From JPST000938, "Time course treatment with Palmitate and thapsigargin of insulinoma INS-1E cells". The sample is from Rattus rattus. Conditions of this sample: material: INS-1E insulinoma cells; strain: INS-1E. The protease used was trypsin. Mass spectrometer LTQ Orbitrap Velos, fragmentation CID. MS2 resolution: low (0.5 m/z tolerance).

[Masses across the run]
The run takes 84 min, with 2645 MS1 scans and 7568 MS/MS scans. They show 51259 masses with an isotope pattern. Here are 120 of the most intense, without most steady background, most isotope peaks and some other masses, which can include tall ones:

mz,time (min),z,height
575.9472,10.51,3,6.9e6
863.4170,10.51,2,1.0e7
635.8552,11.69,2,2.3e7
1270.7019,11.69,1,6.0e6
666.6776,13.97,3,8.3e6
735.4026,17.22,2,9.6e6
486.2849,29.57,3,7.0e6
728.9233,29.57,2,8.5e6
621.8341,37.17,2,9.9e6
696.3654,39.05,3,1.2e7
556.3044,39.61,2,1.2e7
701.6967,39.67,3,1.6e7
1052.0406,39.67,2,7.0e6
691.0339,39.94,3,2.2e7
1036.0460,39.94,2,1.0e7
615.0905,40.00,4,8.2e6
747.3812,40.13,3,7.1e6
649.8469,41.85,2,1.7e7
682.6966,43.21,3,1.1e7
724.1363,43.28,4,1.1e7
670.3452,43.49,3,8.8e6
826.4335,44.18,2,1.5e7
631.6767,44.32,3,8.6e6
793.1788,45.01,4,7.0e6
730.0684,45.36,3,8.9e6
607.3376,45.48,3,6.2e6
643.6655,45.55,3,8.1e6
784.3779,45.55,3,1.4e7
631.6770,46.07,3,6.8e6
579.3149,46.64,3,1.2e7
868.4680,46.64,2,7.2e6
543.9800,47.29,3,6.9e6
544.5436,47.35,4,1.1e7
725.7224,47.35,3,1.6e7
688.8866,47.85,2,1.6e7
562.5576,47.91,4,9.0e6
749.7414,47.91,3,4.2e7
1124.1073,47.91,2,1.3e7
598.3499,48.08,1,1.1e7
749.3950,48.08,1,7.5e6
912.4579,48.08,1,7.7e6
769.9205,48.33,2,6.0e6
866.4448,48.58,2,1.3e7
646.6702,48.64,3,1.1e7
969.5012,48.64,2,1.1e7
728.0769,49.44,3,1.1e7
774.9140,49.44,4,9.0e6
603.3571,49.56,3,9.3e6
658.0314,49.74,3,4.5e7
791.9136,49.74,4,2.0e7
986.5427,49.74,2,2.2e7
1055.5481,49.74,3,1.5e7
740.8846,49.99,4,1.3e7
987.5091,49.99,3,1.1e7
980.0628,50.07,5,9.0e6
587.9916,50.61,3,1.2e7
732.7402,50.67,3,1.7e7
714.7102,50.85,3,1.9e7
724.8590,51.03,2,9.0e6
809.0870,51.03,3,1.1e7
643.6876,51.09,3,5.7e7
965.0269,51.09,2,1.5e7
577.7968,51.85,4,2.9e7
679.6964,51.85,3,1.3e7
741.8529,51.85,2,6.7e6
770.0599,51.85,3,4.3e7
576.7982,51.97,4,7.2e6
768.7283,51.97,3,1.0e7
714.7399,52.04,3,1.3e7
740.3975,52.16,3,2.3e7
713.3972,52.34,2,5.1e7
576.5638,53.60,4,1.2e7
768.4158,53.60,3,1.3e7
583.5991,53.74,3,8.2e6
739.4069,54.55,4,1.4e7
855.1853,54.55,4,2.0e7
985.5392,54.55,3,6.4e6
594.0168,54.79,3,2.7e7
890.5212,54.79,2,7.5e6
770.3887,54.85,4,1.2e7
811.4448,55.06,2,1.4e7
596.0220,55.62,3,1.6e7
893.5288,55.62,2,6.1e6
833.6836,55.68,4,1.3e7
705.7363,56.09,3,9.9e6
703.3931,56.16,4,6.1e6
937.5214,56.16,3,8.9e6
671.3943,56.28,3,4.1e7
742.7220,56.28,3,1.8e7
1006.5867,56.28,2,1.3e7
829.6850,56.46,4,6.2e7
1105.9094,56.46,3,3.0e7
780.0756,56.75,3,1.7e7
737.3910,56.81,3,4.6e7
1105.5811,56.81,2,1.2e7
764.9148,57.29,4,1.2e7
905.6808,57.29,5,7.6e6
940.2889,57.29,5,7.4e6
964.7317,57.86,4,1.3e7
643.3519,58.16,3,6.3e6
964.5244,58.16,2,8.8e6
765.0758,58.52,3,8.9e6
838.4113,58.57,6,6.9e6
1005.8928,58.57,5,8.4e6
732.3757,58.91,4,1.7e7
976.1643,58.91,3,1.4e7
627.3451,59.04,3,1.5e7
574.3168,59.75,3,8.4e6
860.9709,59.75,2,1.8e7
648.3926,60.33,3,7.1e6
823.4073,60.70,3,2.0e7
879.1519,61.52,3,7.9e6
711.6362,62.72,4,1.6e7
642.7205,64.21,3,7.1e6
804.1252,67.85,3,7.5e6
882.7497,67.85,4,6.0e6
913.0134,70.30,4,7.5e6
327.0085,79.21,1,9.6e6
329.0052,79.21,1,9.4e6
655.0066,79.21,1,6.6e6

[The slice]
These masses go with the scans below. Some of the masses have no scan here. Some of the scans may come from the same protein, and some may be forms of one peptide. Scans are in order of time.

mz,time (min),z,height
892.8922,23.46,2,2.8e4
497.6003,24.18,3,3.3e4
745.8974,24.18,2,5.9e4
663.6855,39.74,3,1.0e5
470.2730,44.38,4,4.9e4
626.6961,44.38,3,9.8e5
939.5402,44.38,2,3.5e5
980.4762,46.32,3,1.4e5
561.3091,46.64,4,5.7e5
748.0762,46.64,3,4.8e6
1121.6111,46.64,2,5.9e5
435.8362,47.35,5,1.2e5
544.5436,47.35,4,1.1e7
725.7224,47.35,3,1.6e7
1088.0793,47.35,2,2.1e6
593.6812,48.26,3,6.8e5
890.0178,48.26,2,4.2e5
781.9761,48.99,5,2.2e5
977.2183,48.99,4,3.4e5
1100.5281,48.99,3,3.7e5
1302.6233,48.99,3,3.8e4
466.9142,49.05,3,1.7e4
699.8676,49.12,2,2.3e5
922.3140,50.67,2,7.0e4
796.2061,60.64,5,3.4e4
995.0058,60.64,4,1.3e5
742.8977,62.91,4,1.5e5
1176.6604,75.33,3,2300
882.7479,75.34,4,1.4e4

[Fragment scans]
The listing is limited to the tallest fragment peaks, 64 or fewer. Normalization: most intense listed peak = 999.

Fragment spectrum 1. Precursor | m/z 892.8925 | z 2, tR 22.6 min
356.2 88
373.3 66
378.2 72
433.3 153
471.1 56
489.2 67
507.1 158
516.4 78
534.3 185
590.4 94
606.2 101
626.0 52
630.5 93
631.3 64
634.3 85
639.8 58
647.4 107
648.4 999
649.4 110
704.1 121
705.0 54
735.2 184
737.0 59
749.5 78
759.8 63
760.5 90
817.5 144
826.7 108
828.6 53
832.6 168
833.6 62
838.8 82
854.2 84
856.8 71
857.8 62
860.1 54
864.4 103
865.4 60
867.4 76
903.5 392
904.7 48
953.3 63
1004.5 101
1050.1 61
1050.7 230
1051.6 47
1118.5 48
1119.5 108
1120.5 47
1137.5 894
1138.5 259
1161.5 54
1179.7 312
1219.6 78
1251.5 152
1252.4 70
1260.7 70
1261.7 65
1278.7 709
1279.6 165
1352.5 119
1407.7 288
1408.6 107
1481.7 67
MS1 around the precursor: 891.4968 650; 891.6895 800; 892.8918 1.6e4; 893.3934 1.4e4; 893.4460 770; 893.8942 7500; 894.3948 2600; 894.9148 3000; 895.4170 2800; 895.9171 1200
ID: [+304.2054]-QTNPSAM[+15.9949]EVEEDD (99%)
Peak assignments: b3 (648.4); y10 (1137.5); b9 (1278.7); b6 (903.5); b8 (1179.7); b10 (1407.7); y10 isotope (1138.5); b2 (534.3); y6 (735.2); b5 (832.6); b9 isotope (1279.6); y4 (507.1); b1 (433.3); y11 (1251.5); y12 (1352.5); b3 isotope (649.4); y10-H2O (1119.5); b10 isotope (1408.6); y5 (606.2); b3-H2O (630.5); b2-H2O (516.4); y3 (378.2); b9-H2O (1260.7); y11 isotope (1252.4); y4-H2O (489.2); y8 (953.3); b5 isotope (833.6); b8-H2O (1161.5); b6 isotope (904.7); y10-H2O isotope (1120.5)

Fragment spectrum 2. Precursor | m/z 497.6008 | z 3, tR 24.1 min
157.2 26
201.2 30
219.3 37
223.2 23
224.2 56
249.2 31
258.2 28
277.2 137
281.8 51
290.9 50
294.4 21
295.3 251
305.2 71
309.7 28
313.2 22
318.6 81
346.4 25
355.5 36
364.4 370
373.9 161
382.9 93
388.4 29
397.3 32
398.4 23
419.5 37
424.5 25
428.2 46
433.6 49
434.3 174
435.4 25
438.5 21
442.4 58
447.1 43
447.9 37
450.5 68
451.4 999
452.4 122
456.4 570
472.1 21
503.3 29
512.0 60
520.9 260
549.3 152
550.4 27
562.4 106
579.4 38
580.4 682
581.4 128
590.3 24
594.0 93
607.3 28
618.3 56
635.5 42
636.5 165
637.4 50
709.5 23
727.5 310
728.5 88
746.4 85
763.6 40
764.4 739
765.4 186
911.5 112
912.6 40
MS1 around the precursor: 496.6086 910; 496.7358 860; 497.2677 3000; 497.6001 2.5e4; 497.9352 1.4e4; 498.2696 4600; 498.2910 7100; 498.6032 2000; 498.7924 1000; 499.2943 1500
ID: [+304.2054]-EDSQFEK[+304.2054] (99%)
Peak assignments: y1 (451.4); b4 (764.4); y2 (580.4); b5^2+ (456.4); y3^2+ (364.4); y3 (727.5); b6^2+ (520.9); b4 isotope (765.4); b1 (434.3); b3 (636.5); b4-H2O^2+ (373.9); b2 (549.3); y2 isotope (581.4); y1 isotope (452.4); b5 (911.5); y2-H2O (562.4); b4^2+ (382.9); y3 isotope (728.5); b4-H2O (746.4); b3 isotope (637.4); b5 isotope (912.6); b2 isotope (550.4); b1 isotope (435.4); y3-H2O (709.5)

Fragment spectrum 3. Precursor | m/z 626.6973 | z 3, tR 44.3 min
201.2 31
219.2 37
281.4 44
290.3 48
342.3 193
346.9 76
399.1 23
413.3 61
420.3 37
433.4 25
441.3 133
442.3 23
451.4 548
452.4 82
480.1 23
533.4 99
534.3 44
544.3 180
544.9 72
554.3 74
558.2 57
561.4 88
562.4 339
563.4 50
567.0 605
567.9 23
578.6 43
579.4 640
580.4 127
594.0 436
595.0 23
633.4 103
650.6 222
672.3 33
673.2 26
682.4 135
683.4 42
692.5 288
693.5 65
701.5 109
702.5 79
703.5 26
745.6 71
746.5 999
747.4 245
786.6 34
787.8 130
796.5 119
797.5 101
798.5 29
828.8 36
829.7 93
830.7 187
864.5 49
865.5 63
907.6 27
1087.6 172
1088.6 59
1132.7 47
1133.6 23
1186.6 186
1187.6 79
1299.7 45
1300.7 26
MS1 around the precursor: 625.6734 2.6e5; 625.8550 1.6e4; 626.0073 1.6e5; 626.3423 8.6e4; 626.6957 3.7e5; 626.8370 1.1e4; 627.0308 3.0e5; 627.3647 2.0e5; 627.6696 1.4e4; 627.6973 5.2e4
ID: [+304.2054]-QEAIPEDVIQK[+304.2054] (99%)
Peak assignments: b4 (746.5); y2 (579.4); y7^2+ (567.0); y1 (451.4); b8^2+ (594.0); b2 (562.4); y3 (692.5); b4 isotope (747.4); b9^2+ (650.6); b8 (1186.6); b7^2+ (544.3); b7 (1087.6); y2 isotope (580.4); b3 (633.4); y2-H2O (561.4); y1 isotope (452.4); b8 isotope (1187.6); y3^2+ (346.9); y3 isotope (693.5); b5-H2O^2+ (413.3); b7 isotope (1088.6); b2 isotope (563.4); y2^2+ (290.3); y7 (1132.7); b9 (1299.7); b9 isotope (1300.7); y7 isotope (1133.6)

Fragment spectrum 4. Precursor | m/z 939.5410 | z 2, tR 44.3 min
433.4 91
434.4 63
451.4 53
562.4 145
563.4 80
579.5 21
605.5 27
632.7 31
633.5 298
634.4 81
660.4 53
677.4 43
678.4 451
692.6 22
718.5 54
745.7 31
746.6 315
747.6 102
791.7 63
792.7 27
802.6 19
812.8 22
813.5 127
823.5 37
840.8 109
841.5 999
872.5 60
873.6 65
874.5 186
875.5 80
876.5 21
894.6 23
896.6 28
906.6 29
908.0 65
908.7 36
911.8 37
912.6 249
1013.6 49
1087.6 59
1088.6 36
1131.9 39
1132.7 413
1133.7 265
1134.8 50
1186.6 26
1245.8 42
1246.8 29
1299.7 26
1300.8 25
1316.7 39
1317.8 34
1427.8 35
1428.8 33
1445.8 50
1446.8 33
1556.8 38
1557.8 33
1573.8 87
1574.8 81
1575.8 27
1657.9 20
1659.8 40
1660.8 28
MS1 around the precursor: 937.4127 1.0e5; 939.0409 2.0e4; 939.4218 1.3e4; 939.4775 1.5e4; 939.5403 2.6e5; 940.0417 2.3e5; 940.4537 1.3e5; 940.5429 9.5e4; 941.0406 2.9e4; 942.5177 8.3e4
The same neutral mass as scan 3, in a different charge state and at about the same time. Recurring here: scan 3's b4, b7, b8, b9, y1, y2, y3 and y7.
ID: [+304.2054]-QEAIPEDVIQK[+304.2054] (99%)
Peak assignments: y7 (1132.7); b4 (746.6); b3 (633.5); y7 isotope (1133.7); b2 (562.4); b4 isotope (747.6); b1 (433.4); b3 isotope (634.4); y4 (791.7); b7 (1087.6); a4 (718.5); y1 (451.4); y8 (1245.8); b7 isotope (1088.6); b10 (1427.8); b10 isotope (1428.8); y8 isotope (1246.8); y5 (906.6); a3 (605.5); y4 isotope (792.7); b8 (1186.6); b9 (1299.7); b9 isotope (1300.8); y3 (692.6); y2 (579.5)

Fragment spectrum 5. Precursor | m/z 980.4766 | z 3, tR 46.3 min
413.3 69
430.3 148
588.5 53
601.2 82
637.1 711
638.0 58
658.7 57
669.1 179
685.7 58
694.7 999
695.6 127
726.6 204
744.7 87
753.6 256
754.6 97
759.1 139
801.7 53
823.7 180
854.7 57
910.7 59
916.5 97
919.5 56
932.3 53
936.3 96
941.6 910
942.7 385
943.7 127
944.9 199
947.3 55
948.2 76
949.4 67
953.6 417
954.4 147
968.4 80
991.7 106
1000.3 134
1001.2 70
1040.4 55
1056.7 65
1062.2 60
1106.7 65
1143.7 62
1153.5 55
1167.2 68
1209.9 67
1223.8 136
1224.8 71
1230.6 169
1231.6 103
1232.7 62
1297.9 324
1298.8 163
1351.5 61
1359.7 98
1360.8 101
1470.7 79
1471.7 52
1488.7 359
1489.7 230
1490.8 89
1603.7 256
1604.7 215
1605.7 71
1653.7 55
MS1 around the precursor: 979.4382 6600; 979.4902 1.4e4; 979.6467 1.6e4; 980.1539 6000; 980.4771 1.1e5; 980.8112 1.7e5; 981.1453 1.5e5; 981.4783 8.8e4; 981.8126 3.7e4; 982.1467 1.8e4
ID: [+42.0106]-M[+15.9949]RPLLRGPAGNDDEESSDSTPLLPSAR (99%)
Peak assignments: y9 (941.6); y14 (1488.7); y25^2+ (1297.9); y15 (1603.7); y7 (753.6); y14 isotope (1489.7); y15 isotope (1604.7); b13^2+ (726.6); b12^2+ (669.1); y12 (1230.6); y4 (430.3); b18^2+ (1000.3); y12 isotope (1231.6); y13 isotope (1360.8); y13 (1359.7); y7 isotope (754.6); y14^2+ (744.7); y14-H2O (1470.7); y10 (1056.7); y11 (1143.7); y8 (854.7); y14-H2O isotope (1471.7)

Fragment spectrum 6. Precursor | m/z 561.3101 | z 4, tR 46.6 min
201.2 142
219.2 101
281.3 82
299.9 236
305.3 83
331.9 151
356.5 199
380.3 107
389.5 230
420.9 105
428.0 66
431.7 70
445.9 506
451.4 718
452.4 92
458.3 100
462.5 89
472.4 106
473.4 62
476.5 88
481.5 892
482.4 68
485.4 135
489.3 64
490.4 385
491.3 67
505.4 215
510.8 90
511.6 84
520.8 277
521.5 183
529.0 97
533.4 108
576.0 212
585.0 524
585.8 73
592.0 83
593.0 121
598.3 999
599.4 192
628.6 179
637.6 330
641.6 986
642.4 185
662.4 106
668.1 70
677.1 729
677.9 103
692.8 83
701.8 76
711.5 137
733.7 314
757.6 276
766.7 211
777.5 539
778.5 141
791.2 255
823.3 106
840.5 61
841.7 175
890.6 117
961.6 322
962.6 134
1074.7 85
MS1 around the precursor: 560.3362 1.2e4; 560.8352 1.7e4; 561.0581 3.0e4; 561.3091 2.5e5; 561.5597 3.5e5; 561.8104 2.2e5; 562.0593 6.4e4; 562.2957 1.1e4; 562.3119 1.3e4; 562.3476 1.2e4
ID: [+304.2054]-GQATDIAIQAEEIM[+15.9949]K[+304.2054] (99%)
Peak assignments: y2 (598.3); y8^2+ (641.6); b7^2+ (481.5); y9^2+ (677.1); y1 (451.4); b5 (777.5); y7^2+ (585.0); b6^2+ (445.9); b2 (490.4); b10^2+ (637.6); b7 (961.6); y10^2+ (733.7); b12-H2O^2+ (757.6); y11^2+ (791.2); y2^2+ (299.9); y7-H2O^2+ (576.0); b12^2+ (766.7); y3^2+ (356.5); y2 isotope (599.4); b10-H2O^2+ (628.6); y12^2+ (841.7); b5 isotope (778.5); y3 (711.5); y5^2+ (485.4); b7 isotope (962.6); b9-H2O^2+ (593.0); b6 (890.6); a3 (533.4); b4 (662.4); b13^2+ (823.3); b2-H2O or b7-H2O^2+ (472.4); y4^2+ (420.9); b8-H2O^2+ (529.0); y1 isotope (452.4); a2 (462.5); b8 (1074.7); b11^2+ (701.8); y9-H2O^2+ (668.1); b2 isotope (491.3); y4 (840.5)

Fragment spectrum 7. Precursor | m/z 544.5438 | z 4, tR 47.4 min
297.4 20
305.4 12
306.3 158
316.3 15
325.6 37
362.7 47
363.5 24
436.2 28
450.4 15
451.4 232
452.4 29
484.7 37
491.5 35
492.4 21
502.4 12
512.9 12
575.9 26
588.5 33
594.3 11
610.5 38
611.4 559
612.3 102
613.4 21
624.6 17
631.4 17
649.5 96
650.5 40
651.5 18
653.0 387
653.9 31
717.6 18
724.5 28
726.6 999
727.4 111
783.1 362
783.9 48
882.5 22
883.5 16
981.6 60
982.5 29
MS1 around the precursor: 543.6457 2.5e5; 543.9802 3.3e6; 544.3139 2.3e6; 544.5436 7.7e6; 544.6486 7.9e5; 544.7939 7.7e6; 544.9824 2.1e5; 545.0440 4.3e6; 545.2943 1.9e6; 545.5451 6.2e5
ID: [+304.2054]-DIEREDIEFIC[+57.0215]K[+304.2054] (90%)
Peak assignments: b9^2+ (726.6); y2 (611.4); b8^2+ (653.0); b10^2+ (783.1); y1 (451.4); y2^2+ (306.3); y2 isotope (612.3); y3^2+ (362.7); b7^2+ (588.5); y1 isotope (452.4); y3 (724.5)

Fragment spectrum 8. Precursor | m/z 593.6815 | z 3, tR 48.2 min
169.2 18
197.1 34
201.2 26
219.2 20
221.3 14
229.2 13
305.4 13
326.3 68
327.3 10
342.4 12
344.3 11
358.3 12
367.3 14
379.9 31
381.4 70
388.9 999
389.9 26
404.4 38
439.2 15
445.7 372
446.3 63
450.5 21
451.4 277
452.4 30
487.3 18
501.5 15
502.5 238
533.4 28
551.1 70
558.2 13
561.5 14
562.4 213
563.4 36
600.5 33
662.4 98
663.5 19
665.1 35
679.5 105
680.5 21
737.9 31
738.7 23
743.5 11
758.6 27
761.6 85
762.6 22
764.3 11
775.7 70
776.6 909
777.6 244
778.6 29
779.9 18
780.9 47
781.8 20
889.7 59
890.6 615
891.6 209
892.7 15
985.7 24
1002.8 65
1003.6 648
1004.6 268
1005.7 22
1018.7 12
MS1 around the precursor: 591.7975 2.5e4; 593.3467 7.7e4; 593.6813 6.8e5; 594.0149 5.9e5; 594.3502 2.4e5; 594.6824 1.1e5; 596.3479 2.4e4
ID: [+304.2054]-VEEVELPVEK[+304.2054] (99%)
Peak assignments: y4^2+ (388.9); y4 (776.6); b6 (1003.6); b5 (890.6); y5^2+ or b5^2+ (445.7); y1 (451.4); b6 isotope (1004.6); y4 isotope (777.6); b6^2+ (502.5); y2-H2O (562.4); b5 isotope (891.6); y3 (679.5); b3 (662.4); b4 (761.6); y5 (889.7); b1 (404.4); y2-H2O isotope (563.4); b9^2+ (665.1); b8^2+ (600.5); y1 isotope (452.4); b2 (533.4); y4-H2O (758.6); b6-H2O (985.7); b4 isotope (762.6); y3 isotope (680.5); b3 isotope (663.5); y6 (1018.7)

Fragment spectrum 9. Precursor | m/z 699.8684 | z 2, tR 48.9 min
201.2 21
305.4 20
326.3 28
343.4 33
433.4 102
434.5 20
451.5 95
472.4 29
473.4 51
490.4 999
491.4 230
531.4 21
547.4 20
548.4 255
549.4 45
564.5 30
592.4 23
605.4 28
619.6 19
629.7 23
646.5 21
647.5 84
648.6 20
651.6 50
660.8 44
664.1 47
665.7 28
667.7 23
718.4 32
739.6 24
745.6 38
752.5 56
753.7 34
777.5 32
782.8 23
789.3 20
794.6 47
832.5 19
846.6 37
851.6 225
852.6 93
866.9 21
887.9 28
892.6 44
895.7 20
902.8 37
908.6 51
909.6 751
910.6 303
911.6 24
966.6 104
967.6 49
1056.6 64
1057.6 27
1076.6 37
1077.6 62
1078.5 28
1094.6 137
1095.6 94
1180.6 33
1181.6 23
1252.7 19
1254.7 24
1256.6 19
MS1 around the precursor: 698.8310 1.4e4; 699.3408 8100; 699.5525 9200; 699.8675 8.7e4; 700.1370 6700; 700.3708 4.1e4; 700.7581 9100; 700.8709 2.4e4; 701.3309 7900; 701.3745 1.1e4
ID: [+304.2054]-QDVFDFPAR (99%)
Peak assignments: y4 (490.4); b5 (909.6); b5 isotope (910.6); b2 (548.4); y4 isotope (491.4); y7 (851.6); y8 (966.6); b1 (433.4); y7 isotope (852.6); b3 (647.5); b6 (1056.6); y6 (752.5); y4-NH3 (473.4); y8 isotope (967.6); b4 (794.6); b2 isotope (549.4); b5-NH3 (892.6); y6 isotope (753.7); y3 (343.4); b4-NH3 (777.5); y5 (605.4); y3-NH3 (326.3); b6 isotope (1057.6); b2-NH3 (531.4); b3 isotope (648.6); b1 isotope (434.5); a3 (619.6)

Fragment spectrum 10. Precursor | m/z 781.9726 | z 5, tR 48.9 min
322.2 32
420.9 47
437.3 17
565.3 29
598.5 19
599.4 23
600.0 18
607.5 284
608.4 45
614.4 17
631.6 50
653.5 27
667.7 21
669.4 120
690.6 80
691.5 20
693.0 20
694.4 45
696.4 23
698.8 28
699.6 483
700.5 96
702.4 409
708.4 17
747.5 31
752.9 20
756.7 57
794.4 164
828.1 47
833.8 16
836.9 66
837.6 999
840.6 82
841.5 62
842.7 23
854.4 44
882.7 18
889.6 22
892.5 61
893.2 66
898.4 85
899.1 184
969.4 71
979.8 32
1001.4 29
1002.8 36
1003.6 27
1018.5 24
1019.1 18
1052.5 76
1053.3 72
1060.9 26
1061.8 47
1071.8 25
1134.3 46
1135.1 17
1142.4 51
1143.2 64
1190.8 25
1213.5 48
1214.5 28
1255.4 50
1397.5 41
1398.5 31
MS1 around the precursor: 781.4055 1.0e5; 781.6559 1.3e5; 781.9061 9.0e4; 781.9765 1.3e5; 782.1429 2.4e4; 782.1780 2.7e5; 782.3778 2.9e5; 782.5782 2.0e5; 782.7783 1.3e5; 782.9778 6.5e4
ID: [+304.2054]-NAQFK[+304.2054]PHTDEDLVYLEPSPDFC[+57.0215]EQDM[+15.9949]R (99%)
Peak assignments: b16^3+ (837.6); y11^2+ (699.6); b13^3+ (702.4); y9^2+ (607.5); b15^3+ (794.4); b18^3+ or y22-NH3^3+ (898.4); b13^2+ (1052.5); b16^2+ (1255.4); y9 (1213.5); b14^2+ (1134.3); y5 (694.4); y6 (854.4); y11 (1397.5); y2 (322.2); b4-H2O (747.5); y11 isotope (1398.5); y7 (1001.4); y4 (565.3); y9 isotope (1214.5); b15^2+ (1190.8); b5^2+ (599.4)

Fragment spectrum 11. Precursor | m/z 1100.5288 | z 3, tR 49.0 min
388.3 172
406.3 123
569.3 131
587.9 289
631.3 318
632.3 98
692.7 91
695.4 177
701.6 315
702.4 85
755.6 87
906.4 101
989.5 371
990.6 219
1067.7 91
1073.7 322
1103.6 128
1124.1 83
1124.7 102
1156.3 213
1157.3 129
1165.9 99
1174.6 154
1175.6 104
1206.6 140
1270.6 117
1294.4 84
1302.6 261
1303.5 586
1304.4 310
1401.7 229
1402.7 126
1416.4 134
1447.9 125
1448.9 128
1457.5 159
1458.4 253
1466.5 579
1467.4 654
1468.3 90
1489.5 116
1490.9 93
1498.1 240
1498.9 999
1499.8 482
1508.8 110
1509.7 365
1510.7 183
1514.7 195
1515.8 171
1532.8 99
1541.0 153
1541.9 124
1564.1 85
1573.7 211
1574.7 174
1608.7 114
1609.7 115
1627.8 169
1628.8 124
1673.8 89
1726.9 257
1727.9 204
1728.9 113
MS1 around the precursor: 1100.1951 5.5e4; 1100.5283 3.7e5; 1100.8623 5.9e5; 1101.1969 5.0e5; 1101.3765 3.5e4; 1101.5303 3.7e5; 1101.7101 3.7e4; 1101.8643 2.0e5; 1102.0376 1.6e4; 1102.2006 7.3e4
ID: unassigned

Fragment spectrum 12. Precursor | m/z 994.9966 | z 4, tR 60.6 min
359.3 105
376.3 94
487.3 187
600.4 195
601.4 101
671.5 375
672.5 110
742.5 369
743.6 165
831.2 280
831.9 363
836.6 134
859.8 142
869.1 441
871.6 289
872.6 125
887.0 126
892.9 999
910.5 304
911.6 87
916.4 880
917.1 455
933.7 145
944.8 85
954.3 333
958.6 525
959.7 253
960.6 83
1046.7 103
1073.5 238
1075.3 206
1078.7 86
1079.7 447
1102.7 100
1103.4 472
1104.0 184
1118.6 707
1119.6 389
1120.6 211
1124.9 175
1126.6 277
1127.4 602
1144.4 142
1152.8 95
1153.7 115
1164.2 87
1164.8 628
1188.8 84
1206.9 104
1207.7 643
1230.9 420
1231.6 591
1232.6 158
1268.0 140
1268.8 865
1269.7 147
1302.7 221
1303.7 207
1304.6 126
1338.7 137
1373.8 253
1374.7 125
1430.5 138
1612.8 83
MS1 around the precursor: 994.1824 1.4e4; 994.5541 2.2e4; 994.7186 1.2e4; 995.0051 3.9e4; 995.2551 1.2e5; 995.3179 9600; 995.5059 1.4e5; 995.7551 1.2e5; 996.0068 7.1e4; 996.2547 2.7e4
ID: [+304.2054]-LADDVDLEQVANETHGHVGADLAALC[+57.0215]SEAALQAIR (90%)
Peak assignments: b24^3+ (916.4); y10 (1118.6); y11 (1231.6); y9 (958.6); b22^3+ (869.1); b33^3+ (1230.9); y10 isotope (1119.6); y6 (671.5); y7 (742.5); b25^3+ (954.3); y8 (871.6); b21^3+ (831.2); b30^3+ (1126.6); y9 isotope (959.7); y13 (1373.8); y12 (1302.7); b17^2+ (1075.3); y5 (600.4); y4 (487.3); b18^2+ (1124.9); y7 isotope (743.6); y11 isotope (1232.6); b6 (933.7); b19-H2O^2+ (1144.4); b25^2+ (1430.5); y13 isotope (1374.7); y8 isotope (872.6); y6 isotope (672.5); y3 (359.3); b7 (1046.7); y5 isotope (601.4); b20^2+ (1188.8)

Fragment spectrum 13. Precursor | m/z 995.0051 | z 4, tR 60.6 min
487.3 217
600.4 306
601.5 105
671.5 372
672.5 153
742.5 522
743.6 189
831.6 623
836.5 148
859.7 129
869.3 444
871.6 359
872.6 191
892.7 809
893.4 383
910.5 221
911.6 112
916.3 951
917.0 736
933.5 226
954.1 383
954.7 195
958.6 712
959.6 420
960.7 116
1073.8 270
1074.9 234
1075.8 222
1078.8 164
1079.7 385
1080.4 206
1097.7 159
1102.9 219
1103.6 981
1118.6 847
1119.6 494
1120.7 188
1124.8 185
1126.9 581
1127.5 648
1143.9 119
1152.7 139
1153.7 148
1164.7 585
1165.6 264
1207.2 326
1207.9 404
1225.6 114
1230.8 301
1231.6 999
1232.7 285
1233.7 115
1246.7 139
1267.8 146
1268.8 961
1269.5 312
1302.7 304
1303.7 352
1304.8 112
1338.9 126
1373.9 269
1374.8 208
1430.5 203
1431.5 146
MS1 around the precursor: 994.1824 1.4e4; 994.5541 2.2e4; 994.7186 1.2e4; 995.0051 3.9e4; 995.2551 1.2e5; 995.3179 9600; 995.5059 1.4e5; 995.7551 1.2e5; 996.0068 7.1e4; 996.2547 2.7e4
Same precursor as scan 12 and at about the same time. Recurring here: that scan's y5, y6, y7, y8, y9, y10, y11 and y12.
ID: [+304.2054]-LADDVDLEQVANETHGHVGADLAALC[+57.0215]SEAALQAIR (99%)
Peak assignments: y11 (1231.6); b24^3+ (916.3); y10 (1118.6); y9 (958.6); b30^3+ (1126.9); y7 (742.5); y10 isotope (1119.6); y9 isotope (959.6); b25^3+ (954.1); y6 (671.5); y8 (871.6); b9 (1303.7); b32^3+ (1207.2); y5 (600.4); y12 (1302.7); b33^3+ (1230.8); y11 isotope (1232.7); y13 or b24^2+ (1373.9); b6 (933.5); y4 (487.3); b25^2+ (1430.5); y8 isotope (872.6); y7 isotope (743.6); b18^2+ (1124.8); y6 isotope (672.5); b9 isotope (1304.8); y5 isotope (601.5)

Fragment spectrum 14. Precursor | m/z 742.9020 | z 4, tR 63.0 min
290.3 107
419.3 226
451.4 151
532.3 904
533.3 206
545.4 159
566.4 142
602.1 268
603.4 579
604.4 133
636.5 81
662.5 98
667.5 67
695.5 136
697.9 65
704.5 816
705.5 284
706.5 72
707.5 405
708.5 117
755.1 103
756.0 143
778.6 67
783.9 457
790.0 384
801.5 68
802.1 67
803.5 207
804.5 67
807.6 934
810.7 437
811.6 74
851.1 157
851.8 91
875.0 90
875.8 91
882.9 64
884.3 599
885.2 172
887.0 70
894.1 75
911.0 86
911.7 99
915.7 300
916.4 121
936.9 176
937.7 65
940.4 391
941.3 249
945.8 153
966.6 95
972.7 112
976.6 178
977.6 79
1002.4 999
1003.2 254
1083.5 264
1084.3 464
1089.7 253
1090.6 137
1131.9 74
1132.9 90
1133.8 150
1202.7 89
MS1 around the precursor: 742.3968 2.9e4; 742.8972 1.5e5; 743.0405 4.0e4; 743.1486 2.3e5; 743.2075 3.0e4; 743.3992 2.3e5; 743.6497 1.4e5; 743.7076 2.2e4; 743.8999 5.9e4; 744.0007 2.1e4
ID: [+304.2054]-W[+31.9898]LAPDGLIFPDRATLYVTAIEDR (80%)
Peak assignments: b15^2+ (1002.4); y4 (532.3); y6 (704.5); y15^2+ (884.3); y5 (603.4); y14^2+ (810.7); b3 (707.5); y16^2+ (940.4); y6 isotope (705.5); b8^2+ (602.1); b16^2+ or y19^2+ (1083.5); b7 (1089.7); y3 (419.3); y7 (803.5); y4 isotope (533.3); b6 (976.6); b14^2+ (945.8); b7 isotope (1090.6); y12-H2O^2+ (695.5); y5 isotope (604.4); b3 isotope (708.5); y2 (290.3); y20^3+ (755.1); y8 (966.6); b8 (1202.7); b2 (636.5); b6 isotope (977.6); y20^2+ (1131.9); y14-H2O^2+ (801.5); y21^3+ (778.6)

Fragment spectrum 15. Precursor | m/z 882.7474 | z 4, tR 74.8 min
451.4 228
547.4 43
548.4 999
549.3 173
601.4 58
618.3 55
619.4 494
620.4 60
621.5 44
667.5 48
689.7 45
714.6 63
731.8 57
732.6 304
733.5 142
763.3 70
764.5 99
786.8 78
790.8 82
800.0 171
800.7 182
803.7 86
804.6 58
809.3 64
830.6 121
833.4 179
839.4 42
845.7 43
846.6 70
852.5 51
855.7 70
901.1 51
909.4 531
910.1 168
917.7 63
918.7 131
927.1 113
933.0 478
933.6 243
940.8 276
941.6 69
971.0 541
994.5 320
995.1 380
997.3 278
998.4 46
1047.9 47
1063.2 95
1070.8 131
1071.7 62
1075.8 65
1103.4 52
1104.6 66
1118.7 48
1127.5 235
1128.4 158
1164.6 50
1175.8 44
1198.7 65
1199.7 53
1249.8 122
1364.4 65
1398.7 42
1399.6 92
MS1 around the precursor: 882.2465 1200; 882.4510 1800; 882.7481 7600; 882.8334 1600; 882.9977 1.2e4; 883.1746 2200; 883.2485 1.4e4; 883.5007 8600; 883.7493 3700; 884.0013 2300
ID: [+304.2054]-AFEEAEK[+304.2054]NAPAIIFIDELDAIAPK[+304.2054] (99%)
Peak assignments: y2 (548.4); y3 (619.4); y4 (732.6); b13^2+ (997.3); b12^2+ (940.8); b15^2+ (1127.5); y1 (451.4); y2 isotope (549.3); b9^2+ (800.0); y4 isotope (733.5); b14^2+ (1070.8); y6 (918.7); b8^2+ (764.5); y5 (803.7); y4-H2O (714.6); y3 isotope (620.4); y3-H2O (601.4); y5 isotope (804.6); b5 (852.5); b20^2+ (1398.7)

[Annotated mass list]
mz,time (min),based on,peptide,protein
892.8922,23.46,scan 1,[+304.2054]-QTNPSAM[+15.9949]EVEEDD,Vcp
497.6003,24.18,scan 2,[+304.2054]-EDSQFEK[+304.2054],Nifk
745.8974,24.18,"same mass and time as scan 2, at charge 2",[+304.2054]-EDSQFEK[+304.2054],Nifk
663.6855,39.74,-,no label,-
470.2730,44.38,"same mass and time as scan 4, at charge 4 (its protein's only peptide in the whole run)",[+304.2054]-QEAIPEDVIQK[+304.2054],Ide (rests on one peptide)
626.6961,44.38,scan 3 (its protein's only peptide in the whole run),[+304.2054]-QEAIPEDVIQK[+304.2054],Ide (rests on one peptide)
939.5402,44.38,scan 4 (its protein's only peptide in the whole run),[+304.2054]-QEAIPEDVIQK[+304.2054],Ide (rests on one peptide)
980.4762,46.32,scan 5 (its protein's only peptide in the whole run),[+42.0106]-M[+15.9949]RPLLRGPAGNDDEESSDSTPLLPSAR,Slc17a5 (rests on one peptide)
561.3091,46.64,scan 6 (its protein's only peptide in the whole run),[+304.2054]-GQATDIAIQAEEIM[+15.9949]K[+304.2054],Clpp (rests on one peptide)
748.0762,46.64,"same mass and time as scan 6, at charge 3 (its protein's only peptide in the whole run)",[+304.2054]-GQATDIAIQAEEIM[+15.9949]K[+304.2054],Clpp (rests on one peptide)
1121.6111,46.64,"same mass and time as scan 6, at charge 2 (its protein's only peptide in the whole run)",[+304.2054]-GQATDIAIQAEEIM[+15.9949]K[+304.2054],Clpp (rests on one peptide)
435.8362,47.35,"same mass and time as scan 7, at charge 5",[+304.2054]-DIEREDIEFIC[+57.0215]K[+304.2054],Cct4
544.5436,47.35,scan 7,[+304.2054]-DIEREDIEFIC[+57.0215]K[+304.2054],Cct4
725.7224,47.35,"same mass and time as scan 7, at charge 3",[+304.2054]-DIEREDIEFIC[+57.0215]K[+304.2054],Cct4
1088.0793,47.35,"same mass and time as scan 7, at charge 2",[+304.2054]-DIEREDIEFIC[+57.0215]K[+304.2054],Cct4
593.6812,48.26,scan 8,[+304.2054]-VEEVELPVEK[+304.2054],Prmt1
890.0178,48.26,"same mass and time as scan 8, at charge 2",[+304.2054]-VEEVELPVEK[+304.2054],Prmt1
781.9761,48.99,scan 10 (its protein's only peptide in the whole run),[+304.2054]-NAQFK[+304.2054]PHTDEDLVYLEPSPDFC[+57.0215]EQDM[+15.9949]R,Wnt4 (rests on one peptide)
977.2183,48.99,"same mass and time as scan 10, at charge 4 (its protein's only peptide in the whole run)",[+304.2054]-NAQFK[+304.2054]PHTDEDLVYLEPSPDFC[+57.0215]EQDM[+15.9949]R,Wnt4 (rests on one peptide)
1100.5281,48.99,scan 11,no label,-
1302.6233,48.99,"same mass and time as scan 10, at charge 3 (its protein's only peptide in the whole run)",[+304.2054]-NAQFK[+304.2054]PHTDEDLVYLEPSPDFC[+57.0215]EQDM[+15.9949]R,Wnt4 (rests on one peptide)
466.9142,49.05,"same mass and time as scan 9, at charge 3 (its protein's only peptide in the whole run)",[+304.2054]-QDVFDFPAR,Nup210 (rests on one peptide)
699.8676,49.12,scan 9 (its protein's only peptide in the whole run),[+304.2054]-QDVFDFPAR,Nup210 (rests on one peptide)
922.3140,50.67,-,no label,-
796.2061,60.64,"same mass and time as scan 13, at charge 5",[+304.2054]-LADDVDLEQVANETHGHVGADLAALC[+57.0215]SEAALQAIR,Vcp
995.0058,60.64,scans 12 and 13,[+304.2054]-LADDVDLEQVANETHGHVGADLAALC[+57.0215]SEAALQAIR,Vcp
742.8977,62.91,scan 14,[+304.2054]-W[+31.9898]LAPDGLIFPDRATLYVTAIEDR (uncertain),"Prmt1, if the peptide is right"
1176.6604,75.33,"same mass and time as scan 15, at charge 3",[+304.2054]-AFEEAEK[+304.2054]NAPAIIFIDELDAIAPK[+304.2054],Vcp
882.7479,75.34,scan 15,[+304.2054]-AFEEAEK[+304.2054]NAPAIIFIDELDAIAPK[+304.2054],Vcp

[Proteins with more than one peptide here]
- Scans 1, 12, 13 and 15: 3 peptides of Transitional endoplasmic reticulum ATPase (Vcp, P46462, Rattus norvegicus). These scans cover residues 289-312, 390-424 and 714-726 of its 806 residues.